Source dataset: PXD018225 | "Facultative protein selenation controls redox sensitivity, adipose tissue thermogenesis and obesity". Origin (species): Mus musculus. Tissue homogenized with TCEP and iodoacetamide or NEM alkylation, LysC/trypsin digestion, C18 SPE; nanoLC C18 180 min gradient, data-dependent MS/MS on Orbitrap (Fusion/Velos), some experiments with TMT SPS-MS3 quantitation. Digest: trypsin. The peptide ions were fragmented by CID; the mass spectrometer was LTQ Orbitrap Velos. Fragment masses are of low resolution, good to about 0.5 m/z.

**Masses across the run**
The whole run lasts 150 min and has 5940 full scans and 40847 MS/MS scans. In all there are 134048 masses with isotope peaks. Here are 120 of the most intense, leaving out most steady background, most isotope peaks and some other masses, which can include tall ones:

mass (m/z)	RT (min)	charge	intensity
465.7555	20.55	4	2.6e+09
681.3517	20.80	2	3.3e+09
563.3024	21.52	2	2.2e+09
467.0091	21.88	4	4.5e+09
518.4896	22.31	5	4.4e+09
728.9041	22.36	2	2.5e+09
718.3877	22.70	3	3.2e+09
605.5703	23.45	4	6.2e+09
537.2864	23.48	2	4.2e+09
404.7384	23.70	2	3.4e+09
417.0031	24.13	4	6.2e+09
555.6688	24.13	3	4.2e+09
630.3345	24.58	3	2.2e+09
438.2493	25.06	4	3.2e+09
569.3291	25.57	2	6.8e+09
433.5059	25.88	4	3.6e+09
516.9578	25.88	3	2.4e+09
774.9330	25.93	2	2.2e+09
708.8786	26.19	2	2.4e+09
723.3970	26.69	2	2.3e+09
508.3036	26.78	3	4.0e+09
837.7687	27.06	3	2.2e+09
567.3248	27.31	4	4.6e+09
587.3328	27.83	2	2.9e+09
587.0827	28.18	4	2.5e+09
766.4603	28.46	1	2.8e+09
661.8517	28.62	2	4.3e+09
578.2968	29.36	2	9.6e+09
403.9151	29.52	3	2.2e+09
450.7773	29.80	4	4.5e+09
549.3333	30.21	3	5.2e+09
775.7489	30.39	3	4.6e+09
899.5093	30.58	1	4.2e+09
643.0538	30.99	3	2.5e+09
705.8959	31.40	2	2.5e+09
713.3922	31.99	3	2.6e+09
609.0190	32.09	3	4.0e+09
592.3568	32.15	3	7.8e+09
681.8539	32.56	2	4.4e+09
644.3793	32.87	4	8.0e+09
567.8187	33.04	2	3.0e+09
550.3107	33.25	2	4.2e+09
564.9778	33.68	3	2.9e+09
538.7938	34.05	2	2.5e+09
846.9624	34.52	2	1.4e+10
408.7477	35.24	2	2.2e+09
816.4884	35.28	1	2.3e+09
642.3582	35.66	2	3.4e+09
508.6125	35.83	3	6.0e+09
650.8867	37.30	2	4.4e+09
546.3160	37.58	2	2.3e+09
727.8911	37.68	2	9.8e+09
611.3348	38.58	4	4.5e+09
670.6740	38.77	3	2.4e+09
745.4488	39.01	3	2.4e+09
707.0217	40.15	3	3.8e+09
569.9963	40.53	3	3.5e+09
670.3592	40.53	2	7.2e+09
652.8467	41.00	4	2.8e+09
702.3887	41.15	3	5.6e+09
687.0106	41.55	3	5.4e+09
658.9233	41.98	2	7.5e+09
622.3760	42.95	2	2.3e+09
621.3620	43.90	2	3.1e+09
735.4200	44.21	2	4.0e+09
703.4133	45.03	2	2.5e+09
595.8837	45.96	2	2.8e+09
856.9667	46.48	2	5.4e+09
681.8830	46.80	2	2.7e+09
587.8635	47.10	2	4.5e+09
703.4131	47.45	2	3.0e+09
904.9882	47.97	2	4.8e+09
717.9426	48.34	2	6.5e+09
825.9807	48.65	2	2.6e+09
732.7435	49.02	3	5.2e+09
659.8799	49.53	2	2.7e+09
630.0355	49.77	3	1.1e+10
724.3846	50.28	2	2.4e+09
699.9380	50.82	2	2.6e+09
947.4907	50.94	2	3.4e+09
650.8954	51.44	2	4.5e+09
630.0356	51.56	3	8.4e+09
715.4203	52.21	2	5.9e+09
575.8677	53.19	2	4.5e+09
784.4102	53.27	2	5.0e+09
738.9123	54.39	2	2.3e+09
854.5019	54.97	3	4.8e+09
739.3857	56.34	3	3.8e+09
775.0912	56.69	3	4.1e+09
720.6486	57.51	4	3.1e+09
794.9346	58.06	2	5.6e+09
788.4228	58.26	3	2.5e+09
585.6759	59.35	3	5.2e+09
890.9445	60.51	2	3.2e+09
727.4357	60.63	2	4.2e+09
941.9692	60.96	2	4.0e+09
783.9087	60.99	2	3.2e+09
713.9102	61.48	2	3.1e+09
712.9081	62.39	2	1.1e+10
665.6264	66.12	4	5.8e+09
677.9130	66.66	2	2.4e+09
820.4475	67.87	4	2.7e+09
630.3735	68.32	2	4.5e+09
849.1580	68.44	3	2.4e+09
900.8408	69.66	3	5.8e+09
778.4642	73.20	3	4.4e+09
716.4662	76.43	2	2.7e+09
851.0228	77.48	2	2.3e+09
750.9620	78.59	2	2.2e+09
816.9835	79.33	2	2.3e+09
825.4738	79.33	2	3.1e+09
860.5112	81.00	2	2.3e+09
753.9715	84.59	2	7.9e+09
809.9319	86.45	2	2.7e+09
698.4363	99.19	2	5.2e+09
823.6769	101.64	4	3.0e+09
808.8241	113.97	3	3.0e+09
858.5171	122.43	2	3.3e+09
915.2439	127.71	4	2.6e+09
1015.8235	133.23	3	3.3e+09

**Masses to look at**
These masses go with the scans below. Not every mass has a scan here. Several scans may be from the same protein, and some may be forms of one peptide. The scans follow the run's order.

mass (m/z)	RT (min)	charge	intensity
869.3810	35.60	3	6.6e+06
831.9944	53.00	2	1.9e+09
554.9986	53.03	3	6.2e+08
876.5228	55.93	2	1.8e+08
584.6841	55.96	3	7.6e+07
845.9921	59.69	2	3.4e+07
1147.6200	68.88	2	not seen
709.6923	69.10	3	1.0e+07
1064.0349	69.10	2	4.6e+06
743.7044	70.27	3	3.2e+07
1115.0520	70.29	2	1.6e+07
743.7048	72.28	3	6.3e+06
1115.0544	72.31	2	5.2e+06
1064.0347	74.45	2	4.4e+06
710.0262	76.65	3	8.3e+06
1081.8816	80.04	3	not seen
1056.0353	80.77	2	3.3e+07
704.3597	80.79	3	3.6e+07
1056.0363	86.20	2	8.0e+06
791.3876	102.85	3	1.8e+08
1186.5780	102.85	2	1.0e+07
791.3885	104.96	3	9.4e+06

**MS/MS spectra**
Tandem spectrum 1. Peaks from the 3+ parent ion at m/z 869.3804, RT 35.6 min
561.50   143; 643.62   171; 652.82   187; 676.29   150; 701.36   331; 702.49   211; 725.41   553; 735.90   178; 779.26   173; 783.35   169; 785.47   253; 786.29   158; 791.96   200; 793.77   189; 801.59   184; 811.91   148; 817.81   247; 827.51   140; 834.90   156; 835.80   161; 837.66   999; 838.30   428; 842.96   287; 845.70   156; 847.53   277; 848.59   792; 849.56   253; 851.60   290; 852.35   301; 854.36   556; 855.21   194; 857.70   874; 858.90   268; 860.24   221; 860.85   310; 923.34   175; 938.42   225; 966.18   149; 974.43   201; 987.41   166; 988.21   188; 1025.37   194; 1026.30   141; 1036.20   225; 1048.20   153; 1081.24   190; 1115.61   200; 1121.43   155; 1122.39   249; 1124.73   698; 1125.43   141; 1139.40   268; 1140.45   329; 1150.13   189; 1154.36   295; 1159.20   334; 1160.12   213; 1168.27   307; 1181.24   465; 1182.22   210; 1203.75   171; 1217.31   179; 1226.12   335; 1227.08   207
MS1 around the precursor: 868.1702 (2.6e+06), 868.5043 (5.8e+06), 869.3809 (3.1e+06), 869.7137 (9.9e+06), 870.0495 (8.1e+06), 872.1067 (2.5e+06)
Fragment assignments:
1124.73 b18++
854.36 b6-H2O
725.41 b11-H2O++
1159.20 b19-H2O++
1168.27 b19++
1139.40 y10
785.47 b5
938.42 y8
855.21 b6-H2O iso1
1025.37 y9
1081.24 b17++
652.82 b10++
987.41 b7
786.29 b5 iso1
834.90 b13++
676.29 y6
966.18 b15++
1026.30 y9 iso1
Proposed sequence: (+229.16)-NMPNVSDSETYNSDFDDSSPR [probable]

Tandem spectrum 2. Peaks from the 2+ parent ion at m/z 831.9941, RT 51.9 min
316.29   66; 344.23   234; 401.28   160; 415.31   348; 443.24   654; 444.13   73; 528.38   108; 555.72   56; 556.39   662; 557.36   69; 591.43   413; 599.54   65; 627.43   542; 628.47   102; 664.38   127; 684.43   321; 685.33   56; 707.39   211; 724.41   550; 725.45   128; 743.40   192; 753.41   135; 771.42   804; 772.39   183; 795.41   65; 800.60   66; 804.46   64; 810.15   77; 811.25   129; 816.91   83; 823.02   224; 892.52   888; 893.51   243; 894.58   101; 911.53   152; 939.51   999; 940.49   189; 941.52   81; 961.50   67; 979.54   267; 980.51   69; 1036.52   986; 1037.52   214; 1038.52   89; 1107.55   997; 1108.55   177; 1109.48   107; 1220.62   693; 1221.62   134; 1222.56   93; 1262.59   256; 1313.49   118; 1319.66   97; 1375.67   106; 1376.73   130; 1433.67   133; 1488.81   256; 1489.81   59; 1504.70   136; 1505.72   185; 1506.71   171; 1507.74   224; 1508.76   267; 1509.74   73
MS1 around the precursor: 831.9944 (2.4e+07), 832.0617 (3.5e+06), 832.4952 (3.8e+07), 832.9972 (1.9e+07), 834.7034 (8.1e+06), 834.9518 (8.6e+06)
Fragment assignments:
939.51 b9
1107.55 y11
1036.52 y10
892.52 y8
771.42 b7
1220.62 y12
556.39 b4
443.24 b3
724.41 y6
627.43 y5 or b5
415.31 a3
684.43 b6
979.54 y9
1488.81 b14
1262.59 b12
893.51 y8 iso1
344.23 b2
823.02 parent-H2O++
1037.52 y10 iso1
707.39 y6-NH3
743.40 a7
940.49 b9 iso1
772.39 b7 iso1
1108.55 y11 iso1
401.28 y3
911.53 a9
753.41 b7-H2O
1221.62 y12 iso1
1376.73 y14
725.45 y6 iso1
528.38 a4
1375.67 b13
1319.66 y13
444.13 b3 iso1
980.51 y9 iso1
557.36 b4 iso1
961.50 y9-H2O
316.29 a2
795.41 y7
599.54 a5
1489.81 b14 iso1
685.33 b6 iso1
Proposed sequence: (+229.16)-GGVIAGSPAPPELIR [secure]

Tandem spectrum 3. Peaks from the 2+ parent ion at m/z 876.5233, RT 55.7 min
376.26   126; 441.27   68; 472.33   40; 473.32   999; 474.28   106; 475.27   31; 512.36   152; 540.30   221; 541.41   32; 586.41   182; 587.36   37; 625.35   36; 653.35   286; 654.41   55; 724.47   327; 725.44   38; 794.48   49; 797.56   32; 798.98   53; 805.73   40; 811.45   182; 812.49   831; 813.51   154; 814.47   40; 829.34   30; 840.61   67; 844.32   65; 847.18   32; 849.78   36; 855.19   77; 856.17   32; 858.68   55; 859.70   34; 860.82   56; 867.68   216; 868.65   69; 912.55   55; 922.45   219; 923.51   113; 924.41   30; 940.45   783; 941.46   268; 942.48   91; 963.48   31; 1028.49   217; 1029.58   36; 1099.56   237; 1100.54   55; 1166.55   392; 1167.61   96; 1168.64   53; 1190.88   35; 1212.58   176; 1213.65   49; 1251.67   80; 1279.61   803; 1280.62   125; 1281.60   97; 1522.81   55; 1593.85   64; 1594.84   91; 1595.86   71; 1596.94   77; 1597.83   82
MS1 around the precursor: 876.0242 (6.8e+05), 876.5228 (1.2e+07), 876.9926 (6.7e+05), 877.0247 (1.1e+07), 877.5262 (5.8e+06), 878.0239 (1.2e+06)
Fragment assignments:
473.32 y2
812.49 y5
1279.61 b10
940.45 b7
1166.55 b9
724.47 b5
653.35 b4
941.46 y6
1099.56 y8
540.30 b3
922.45 b7-H2O
1028.49 y7
867.68 parent-H2O++
811.45 b6
586.41 y3
1212.58 y9
813.51 y5 iso1
512.36 a3
376.26 y1
1280.62 b10 iso1
474.28 y2 iso1
1167.61 b9 iso1
942.48 y6 iso1
1251.67 a10
441.27 b2
912.55 a7
1100.54 y8 iso1
654.41 b4 iso1
1213.65 y9 iso1
725.44 b5 iso1
587.36 y3 iso1
1029.58 y7 iso1
625.35 a4
541.41 b3 iso1
Proposed sequence: (+229.16)-PNVLASEPEIPK(+229.16) [secure]

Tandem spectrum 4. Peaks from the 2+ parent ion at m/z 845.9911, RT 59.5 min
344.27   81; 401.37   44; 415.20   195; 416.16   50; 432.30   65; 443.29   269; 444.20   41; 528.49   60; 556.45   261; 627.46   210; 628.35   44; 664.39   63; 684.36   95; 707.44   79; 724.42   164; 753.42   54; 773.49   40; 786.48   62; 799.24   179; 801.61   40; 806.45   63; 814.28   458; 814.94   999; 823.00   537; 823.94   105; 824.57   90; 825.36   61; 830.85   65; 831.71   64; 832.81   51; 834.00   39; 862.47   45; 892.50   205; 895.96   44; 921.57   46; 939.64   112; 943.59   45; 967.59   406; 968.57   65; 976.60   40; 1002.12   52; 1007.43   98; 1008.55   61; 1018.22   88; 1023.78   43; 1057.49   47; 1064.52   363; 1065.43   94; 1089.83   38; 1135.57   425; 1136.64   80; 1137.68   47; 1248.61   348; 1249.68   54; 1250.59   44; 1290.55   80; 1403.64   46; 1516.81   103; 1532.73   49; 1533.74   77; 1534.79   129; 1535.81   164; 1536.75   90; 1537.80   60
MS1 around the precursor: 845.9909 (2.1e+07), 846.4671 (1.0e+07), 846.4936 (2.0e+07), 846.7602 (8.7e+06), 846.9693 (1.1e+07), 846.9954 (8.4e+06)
Relative to scan 2, this peptide measures about 27.99 Da heavier. Shared peaks include scan 2's b2, b3, b4, b6, y3, y6 and y8. Shifted by that mass: that scan's b9 to 967.59, b12 to 1290.55, b13 to 1403.64, b14 to 1516.81, y9 to 1007.43.
Fragment assignments:
1135.57 y11
967.59 b9
1064.52 y10
1248.61 y12
443.29 b3
556.45 b4
627.46 b5 or y5
892.50 y8
415.20 a3
724.42 y6
1516.81 b14
1007.43 y9
684.36 b6
1065.43 y10 iso1
344.27 b2
1290.55 b12
1136.64 y11 iso1
707.44 y6-NH3
968.57 b9 iso1
1008.55 y9 iso1
1249.68 y12 iso1
1403.64 b13
401.37 y3
444.20 b3 iso1
Proposed sequence: (+229.16)-GGVIAGS(+27.99)PAPPELIR [probable]

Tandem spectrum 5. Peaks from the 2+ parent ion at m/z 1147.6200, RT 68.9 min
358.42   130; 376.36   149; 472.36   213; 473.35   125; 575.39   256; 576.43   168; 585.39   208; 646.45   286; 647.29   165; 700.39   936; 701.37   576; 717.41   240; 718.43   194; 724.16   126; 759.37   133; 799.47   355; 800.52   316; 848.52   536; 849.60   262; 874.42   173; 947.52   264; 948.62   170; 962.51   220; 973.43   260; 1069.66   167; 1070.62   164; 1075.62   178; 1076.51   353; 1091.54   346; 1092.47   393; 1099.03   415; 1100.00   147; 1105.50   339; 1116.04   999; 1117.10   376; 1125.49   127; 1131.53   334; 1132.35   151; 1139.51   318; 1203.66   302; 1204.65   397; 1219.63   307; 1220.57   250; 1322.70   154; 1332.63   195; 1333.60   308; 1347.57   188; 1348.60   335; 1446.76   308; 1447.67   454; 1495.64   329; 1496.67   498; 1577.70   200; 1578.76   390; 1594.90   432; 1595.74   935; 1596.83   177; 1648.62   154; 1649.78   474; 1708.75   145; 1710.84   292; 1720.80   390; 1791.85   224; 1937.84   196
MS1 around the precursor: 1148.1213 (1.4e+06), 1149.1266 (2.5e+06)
Fragment assignments:
700.39 b4
848.52 y6
1594.90 y12
799.47 b5
1091.54 b7
1495.64 y11
1446.76 b10
1219.63 b8
1203.66 y9
646.45 y4
947.52 y7
849.60 y6 iso1
575.39 y3
1220.57 b8 iso1
717.41 y5
962.51 b6
472.36 b2
585.39 b3
1577.70 b11
1332.63 y10
1347.57 b9
1075.62 y8
948.62 y7 iso1
376.36 y1
358.42 b1 or y1-H2O
Proposed sequence: (+229.16)-QNLDVYEQQVMAAAQK(+229.16) [secure]

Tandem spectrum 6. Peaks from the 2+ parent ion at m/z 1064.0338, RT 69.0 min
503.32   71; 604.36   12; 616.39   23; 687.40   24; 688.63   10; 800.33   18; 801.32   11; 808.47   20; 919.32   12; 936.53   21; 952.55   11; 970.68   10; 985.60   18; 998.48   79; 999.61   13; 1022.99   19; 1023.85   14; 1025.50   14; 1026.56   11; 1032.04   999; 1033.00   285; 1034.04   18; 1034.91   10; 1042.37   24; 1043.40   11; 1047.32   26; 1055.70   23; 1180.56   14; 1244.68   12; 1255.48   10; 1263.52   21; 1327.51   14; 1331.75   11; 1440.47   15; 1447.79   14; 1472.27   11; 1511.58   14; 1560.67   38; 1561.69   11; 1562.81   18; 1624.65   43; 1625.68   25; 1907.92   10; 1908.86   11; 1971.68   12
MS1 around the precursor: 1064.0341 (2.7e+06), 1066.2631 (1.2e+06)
Fragment assignments:
503.32 b3
687.40 b5
616.39 b4
936.53 y5
808.47 y4
604.36 y2
Proposed sequence: (+229.16)-TGDIALM(+15.99)DEQGFC(+125.05)K(+229.16) [probable]

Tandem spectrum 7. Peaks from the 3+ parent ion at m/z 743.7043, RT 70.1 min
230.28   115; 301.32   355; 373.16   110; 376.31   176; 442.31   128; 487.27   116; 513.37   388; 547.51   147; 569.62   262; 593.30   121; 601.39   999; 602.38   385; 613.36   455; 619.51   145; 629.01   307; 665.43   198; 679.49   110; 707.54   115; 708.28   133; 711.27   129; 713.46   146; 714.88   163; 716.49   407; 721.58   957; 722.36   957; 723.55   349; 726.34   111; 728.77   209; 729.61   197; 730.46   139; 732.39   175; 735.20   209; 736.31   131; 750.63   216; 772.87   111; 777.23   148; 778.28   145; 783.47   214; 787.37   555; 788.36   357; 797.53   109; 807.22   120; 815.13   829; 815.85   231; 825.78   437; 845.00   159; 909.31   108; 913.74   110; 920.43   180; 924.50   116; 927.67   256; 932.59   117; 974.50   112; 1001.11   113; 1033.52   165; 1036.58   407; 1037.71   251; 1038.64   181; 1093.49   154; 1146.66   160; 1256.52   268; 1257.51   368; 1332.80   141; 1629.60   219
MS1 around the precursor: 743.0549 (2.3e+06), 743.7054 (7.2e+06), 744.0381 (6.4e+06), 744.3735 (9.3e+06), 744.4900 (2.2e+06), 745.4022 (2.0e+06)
Fragment assignments:
601.39 y3
721.58 b9++
815.13 b11++
787.37 y5
1036.58 b6
602.38 y3 iso1
788.36 y5 iso1
301.32 y3++
629.01 b8++
1256.52 b8
927.67 b13++
1037.71 b6 iso1
750.63 b10++
376.31 y1
1093.49 b7
777.23 b4
547.51 b7++
487.27 y2-NH3 or y6++
Proposed sequence: (+229.16)-GYC(+125.05)VMQGYWGEPQK(+229.16) [secure]

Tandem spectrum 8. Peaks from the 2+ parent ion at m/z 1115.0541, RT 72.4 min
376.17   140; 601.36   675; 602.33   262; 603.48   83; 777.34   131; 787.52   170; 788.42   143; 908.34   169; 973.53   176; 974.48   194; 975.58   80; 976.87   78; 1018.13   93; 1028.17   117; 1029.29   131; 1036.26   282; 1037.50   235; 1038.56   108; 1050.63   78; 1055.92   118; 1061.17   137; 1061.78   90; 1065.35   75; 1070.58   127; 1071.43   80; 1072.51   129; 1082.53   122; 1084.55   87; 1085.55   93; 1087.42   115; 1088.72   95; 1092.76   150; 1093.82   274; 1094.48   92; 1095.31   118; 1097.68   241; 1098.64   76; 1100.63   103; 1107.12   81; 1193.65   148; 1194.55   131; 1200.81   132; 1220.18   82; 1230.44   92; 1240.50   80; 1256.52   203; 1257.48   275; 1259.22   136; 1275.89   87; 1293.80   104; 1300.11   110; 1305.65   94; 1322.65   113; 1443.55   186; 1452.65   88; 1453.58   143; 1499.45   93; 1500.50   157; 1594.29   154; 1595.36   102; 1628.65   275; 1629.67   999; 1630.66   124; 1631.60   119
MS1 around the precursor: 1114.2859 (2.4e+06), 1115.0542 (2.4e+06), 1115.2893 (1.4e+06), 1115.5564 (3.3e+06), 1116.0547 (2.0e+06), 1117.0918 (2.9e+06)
Same neutral mass as scan 7, in a different charge state, but 2 min later. Recurring here: that scan's b4, b6, b8, y1, y3 and y5.
Fragment assignments:
601.36 y3
1036.26 b6
1628.65 b11
602.33 y3 iso1
1256.52 b8
973.53 y6
787.52 y5
908.34 b5
1193.65 y8
376.17 y1
1194.55 y8 iso1
777.34 b4
1499.45 b10
1452.65 y10
1065.35 a7
Proposed sequence: (+229.16)-GYC(+125.05)VMQGYWGEPQK(+229.16) [secure]

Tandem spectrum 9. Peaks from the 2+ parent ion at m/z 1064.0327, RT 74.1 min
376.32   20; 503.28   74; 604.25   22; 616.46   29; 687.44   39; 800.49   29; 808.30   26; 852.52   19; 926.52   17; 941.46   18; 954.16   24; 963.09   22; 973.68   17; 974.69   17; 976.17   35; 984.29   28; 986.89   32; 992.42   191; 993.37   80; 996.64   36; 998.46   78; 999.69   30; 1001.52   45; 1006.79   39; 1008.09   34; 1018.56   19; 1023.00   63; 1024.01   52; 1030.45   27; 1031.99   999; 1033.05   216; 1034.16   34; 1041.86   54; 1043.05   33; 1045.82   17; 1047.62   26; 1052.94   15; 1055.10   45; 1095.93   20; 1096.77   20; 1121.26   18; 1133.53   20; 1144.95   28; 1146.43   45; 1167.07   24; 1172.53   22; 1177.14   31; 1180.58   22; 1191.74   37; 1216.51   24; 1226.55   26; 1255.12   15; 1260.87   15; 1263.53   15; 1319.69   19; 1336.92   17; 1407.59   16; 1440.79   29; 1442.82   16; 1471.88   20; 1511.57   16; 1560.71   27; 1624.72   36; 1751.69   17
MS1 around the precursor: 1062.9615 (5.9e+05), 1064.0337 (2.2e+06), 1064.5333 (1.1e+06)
Same precursor as scan 6, but 5 min later. Shared peaks include scan 6's b3, b4, b5, y2 and y4.
Fragment assignments:
503.28 b3
1055.10 parent-H2O++
687.44 b5
1191.74 b9
1624.72 y11
800.49 b6
1440.79 y9
616.46 b4
1047.62 y6-H2O
808.30 y4
604.25 y2
1180.58 y7
376.32 y1
1319.69 b10
Proposed sequence: (+229.16)-TGDIALM(+15.99)DEQGFC(+125.05)K(+229.16) [probable]

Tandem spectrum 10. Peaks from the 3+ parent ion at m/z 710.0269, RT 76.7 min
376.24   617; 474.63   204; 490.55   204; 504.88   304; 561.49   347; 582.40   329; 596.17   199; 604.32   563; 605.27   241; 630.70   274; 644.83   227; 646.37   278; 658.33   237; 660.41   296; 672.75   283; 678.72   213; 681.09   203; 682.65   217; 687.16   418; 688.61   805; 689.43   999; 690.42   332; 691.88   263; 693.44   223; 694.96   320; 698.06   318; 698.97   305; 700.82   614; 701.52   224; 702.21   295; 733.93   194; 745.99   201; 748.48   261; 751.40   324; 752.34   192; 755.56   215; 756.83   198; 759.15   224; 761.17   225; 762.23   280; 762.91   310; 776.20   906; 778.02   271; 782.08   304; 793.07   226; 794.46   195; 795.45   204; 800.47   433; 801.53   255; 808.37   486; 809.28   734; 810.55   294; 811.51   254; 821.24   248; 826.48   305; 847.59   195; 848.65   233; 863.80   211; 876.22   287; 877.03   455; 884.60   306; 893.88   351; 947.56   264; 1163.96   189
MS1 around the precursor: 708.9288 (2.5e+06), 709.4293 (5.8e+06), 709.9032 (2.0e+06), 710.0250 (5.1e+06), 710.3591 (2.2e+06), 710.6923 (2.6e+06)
Fragment assignments:
376.24 y1
604.32 y2
808.37 y4
800.47 b6
751.40 y3
660.41 b10++
947.56 b7
801.53 b6 iso1
605.27 y2 iso1
756.83 y10++
752.34 y3 iso1
Proposed sequence: (+229.16)-TGDIALM(+15.99)DEQGFC(+125.05)K(+229.16) selected as M+1 [secure]

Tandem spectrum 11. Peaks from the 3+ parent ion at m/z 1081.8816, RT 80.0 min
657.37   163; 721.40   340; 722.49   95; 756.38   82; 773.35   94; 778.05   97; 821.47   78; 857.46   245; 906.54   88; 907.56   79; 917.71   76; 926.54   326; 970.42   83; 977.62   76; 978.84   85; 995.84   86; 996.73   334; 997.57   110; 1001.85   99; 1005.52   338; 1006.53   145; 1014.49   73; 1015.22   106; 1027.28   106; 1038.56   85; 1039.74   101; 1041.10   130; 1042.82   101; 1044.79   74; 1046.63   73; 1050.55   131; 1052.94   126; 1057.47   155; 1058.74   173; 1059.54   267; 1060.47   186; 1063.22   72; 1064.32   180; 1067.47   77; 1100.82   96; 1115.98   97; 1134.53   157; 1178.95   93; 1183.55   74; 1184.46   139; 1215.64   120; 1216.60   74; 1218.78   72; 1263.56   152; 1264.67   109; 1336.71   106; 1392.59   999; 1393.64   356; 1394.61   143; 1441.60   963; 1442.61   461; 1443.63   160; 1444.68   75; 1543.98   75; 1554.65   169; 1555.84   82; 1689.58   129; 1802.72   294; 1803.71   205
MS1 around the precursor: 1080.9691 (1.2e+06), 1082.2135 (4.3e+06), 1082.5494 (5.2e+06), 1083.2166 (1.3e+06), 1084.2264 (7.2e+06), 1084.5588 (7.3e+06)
Fragment assignments: -
Proposed sequence: unassigned

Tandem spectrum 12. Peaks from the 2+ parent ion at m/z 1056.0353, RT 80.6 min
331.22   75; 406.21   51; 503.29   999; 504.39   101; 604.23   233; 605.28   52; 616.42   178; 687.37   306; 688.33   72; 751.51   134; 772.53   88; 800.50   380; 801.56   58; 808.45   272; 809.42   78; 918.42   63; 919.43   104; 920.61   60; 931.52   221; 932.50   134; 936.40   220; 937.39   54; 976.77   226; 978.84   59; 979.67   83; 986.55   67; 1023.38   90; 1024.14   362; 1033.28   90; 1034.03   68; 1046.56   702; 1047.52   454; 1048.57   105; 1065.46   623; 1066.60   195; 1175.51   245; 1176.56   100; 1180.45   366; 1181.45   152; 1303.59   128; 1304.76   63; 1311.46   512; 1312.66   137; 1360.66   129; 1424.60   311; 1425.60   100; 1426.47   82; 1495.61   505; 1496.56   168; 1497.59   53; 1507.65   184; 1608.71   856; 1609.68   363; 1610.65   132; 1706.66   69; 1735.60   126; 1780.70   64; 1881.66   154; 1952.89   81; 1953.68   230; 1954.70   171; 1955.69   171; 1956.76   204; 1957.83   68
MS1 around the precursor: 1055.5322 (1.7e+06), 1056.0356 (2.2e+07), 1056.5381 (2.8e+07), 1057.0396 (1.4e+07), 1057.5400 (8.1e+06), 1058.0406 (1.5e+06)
Against scan 9, this peptide measures about 15.99 Da lighter. The peaks in common include scan 9's b3, b4, b5, b6, y2, y4 and y7. Moved by the same mass: scan 9's b9 to 1175.51, b10 to 1303.59, y9 to 1424.60, y11 to 1608.71.
Fragment assignments:
503.29 b3
1608.71 y11
1046.56 b8
1065.46 y6
1311.46 y8
1495.61 y10
800.50 b6
1180.45 y7
1609.68 y11 iso1
1424.60 y9
687.37 b5
808.45 y4
1175.51 b9
604.23 y2
931.52 b7
936.40 y5
1066.60 y6 iso1
1507.65 b12
616.42 b4
1496.56 y10 iso1
1181.45 y7 iso1
1312.66 y8 iso1
932.50 b7 iso1
751.51 y3
1360.66 b11
1303.59 b10
1735.60 b13
919.43 y5-NH3
504.39 b3 iso1
1176.56 b9 iso1
1425.60 y9 iso1
772.53 a6
809.42 y4 iso1
331.22 b1
688.33 b5 iso1
1706.66 y12-NH3
1780.70 y13
1304.76 b10 iso1
918.42 y5-H2O
920.61 y5-NH3 iso1
801.56 b6 iso1
937.39 y5 iso1
605.28 y2 iso1
Proposed sequence: (+229.16)-TGDIALMDEQGFC(+125.05)K(+229.16) [secure]

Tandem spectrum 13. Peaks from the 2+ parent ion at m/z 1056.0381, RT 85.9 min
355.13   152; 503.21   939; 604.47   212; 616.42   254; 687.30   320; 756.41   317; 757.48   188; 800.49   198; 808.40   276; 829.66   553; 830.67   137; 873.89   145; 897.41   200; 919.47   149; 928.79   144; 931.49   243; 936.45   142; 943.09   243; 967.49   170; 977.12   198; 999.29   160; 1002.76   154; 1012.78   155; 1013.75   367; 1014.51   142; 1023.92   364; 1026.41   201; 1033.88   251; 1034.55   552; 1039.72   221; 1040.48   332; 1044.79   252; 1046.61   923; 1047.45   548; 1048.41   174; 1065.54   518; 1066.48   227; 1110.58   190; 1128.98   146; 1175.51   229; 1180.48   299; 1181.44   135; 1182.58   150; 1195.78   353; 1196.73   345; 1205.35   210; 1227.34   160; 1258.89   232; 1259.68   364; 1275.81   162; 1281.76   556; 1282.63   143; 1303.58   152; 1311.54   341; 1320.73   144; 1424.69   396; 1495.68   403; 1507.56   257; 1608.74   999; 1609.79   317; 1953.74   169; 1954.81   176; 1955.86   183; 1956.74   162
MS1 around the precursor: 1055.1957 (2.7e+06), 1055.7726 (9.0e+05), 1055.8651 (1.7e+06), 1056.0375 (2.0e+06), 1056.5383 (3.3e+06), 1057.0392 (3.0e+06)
The same precursor as scan 12, but 5 min later. Recurring here: that scan's y4, y5, y6, y7, y8, y9, y10 and y11.
Fragment assignments:
1608.74 y11
503.21 b3
1065.54 y6
1495.68 y10
1424.69 y9
1311.54 y8
687.30 b5
1609.79 y11 iso1
1180.48 y7
808.40 y4
1507.56 b12
616.42 b4
931.49 b7
1175.51 b9
1066.48 y6 iso1
604.47 y2
800.49 b6
1303.58 b10
919.47 y5-NH3
936.45 y5
1181.44 y7 iso1
Proposed sequence: (+229.16)-TGDIALMDEQGFC(+125.05)K(+229.16) [secure]

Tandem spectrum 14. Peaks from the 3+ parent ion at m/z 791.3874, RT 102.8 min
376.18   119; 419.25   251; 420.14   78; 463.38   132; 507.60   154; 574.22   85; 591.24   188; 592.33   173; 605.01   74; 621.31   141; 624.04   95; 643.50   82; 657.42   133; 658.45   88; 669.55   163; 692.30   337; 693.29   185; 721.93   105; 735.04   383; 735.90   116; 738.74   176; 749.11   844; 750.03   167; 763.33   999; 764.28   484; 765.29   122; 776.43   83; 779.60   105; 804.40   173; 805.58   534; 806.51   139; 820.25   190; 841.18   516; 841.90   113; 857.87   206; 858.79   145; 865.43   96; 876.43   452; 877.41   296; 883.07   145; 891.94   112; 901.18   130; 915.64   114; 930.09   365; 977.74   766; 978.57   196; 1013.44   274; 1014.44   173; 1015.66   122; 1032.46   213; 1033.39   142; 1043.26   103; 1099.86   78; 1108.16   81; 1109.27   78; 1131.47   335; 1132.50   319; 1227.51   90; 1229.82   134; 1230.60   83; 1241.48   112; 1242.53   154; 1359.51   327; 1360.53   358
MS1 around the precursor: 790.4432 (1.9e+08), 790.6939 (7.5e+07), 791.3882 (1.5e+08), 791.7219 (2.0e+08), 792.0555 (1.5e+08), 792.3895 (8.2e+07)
Fragment assignments:
763.33 y7
749.11 b9++
977.74 b14++
805.58 b10++
841.18 b11++
764.28 y7 iso1
876.43 y8
692.30 y6
1131.47 b7
1359.51 b8
877.41 y8 iso1
1013.44 y9
419.25 y3
1032.46 b6
591.24 y5
693.29 y6 iso1
804.40 b5
1033.39 b6 iso1
621.31 y10++
657.42 b4
915.64 y14++
1241.48 y10
1043.26 b15++
574.22 y5-NH3
776.43 a5 or y12-NH3++
420.14 y3 iso1
1099.86 b16++
Proposed sequence: (+229.16)-LAENFC(+125.05)VC(+125.05)HLATGDMLR [secure]

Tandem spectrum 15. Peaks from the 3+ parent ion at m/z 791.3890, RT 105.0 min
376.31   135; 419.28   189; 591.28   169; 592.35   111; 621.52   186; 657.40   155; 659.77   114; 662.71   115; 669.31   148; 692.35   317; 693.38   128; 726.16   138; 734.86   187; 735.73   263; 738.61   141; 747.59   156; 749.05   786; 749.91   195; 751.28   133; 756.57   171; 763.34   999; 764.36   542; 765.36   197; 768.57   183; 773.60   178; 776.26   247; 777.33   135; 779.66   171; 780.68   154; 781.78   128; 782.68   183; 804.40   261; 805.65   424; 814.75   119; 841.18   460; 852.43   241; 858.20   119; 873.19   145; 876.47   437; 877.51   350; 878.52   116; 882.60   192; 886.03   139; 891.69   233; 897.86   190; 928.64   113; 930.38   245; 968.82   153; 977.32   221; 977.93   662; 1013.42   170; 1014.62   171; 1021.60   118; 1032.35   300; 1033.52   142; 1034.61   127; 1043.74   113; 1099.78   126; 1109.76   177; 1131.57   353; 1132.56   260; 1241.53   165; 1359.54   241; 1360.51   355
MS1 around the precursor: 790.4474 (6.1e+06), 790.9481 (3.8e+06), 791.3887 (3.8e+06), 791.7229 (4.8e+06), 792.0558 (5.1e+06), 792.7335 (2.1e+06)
The same precursor as scan 14, but 2 min later. Shared peaks include scan 14's y3, y5, y6, y7, y8, y9, y10 and y10++.
Fragment assignments:
763.34 y7
749.05 b9++
977.93 b14++
764.36 y7 iso1
841.18 b11++
876.47 y8
805.65 b10++
1131.57 b7
692.35 y6
1032.35 b6
804.40 b5
1132.56 b7 iso1
1359.54 b8
891.69 b12++
882.60 b12-H2O++
419.28 y3
621.52 y10++
1013.42 y9
591.28 y5
1241.53 y10
657.40 b4
1033.52 b6 iso1
693.38 y6 iso1
1099.78 b16++
Proposed sequence: (+229.16)-LAENFC(+125.05)VC(+125.05)HLATGDMLR [secure]

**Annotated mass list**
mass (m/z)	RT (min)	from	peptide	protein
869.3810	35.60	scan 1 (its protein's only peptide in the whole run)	(+229.16)-NMPNVSDSETYNSDFDDSSPR	Dnttip2 (rests on one peptide)
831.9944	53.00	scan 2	(+229.16)-GGVIAGSPAPPELIR	Acsf2
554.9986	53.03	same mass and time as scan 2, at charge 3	(+229.16)-GGVIAGSPAPPELIR	Acsf2
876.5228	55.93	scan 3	(+229.16)-PNVLASEPEIPK(+229.16)	Ak2
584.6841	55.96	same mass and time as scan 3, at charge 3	(+229.16)-PNVLASEPEIPK(+229.16)	Ak2
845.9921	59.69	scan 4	(+229.16)-GGVIAGS(+27.99)PAPPELIR	Acsf2
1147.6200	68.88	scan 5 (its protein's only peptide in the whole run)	(+229.16)-QNLDVYEQQVMAAAQK(+229.16)	Btd (rests on one peptide)
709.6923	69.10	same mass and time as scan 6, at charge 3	(+229.16)-TGDIALM(+15.99)DEQGFC(+125.05)K(+229.16)	Acsf2
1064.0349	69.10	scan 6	(+229.16)-TGDIALM(+15.99)DEQGFC(+125.05)K(+229.16)	Acsf2
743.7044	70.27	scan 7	(+229.16)-GYC(+125.05)VMQGYWGEPQK(+229.16)	Acsf2
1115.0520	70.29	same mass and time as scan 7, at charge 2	(+229.16)-GYC(+125.05)VMQGYWGEPQK(+229.16)	Acsf2
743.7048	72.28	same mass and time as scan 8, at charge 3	(+229.16)-GYC(+125.05)VMQGYWGEPQK(+229.16)	Acsf2
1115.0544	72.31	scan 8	(+229.16)-GYC(+125.05)VMQGYWGEPQK(+229.16)	Acsf2
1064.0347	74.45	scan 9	(+229.16)-TGDIALM(+15.99)DEQGFC(+125.05)K(+229.16)	Acsf2
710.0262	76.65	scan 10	(+229.16)-TGDIALM(+15.99)DEQGFC(+125.05)K(+229.16) selected as M+1	Acsf2
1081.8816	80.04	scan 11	unassigned	-
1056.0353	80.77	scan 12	(+229.16)-TGDIALMDEQGFC(+125.05)K(+229.16)	Acsf2
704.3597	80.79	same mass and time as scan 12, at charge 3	(+229.16)-TGDIALMDEQGFC(+125.05)K(+229.16)	Acsf2
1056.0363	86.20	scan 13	(+229.16)-TGDIALMDEQGFC(+125.05)K(+229.16)	Acsf2
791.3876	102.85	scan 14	(+229.16)-LAENFC(+125.05)VC(+125.05)HLATGDMLR	Ak2
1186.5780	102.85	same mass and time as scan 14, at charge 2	(+229.16)-LAENFC(+125.05)VC(+125.05)HLATGDMLR	Ak2
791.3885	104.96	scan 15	(+229.16)-LAENFC(+125.05)VC(+125.05)HLATGDMLR	Ak2

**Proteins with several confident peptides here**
- Scans 2, 4, 6, 7, 8, 9, 10, 12 and 13: 3 peptides of Medium-chain acyl-CoA ligase ACSF2, mitochondrial (Acsf2, Q8VCW8). These scans cover residues 379-393, 465-478 and 491-504 of its 615 residues.
- Scans 3, 14 and 15: 2 peptides of Adenylate kinase 2, mitochondrial (Ak2, Q9WTP6). These scans cover residues 3-14 and 35-51 of its 239 residues.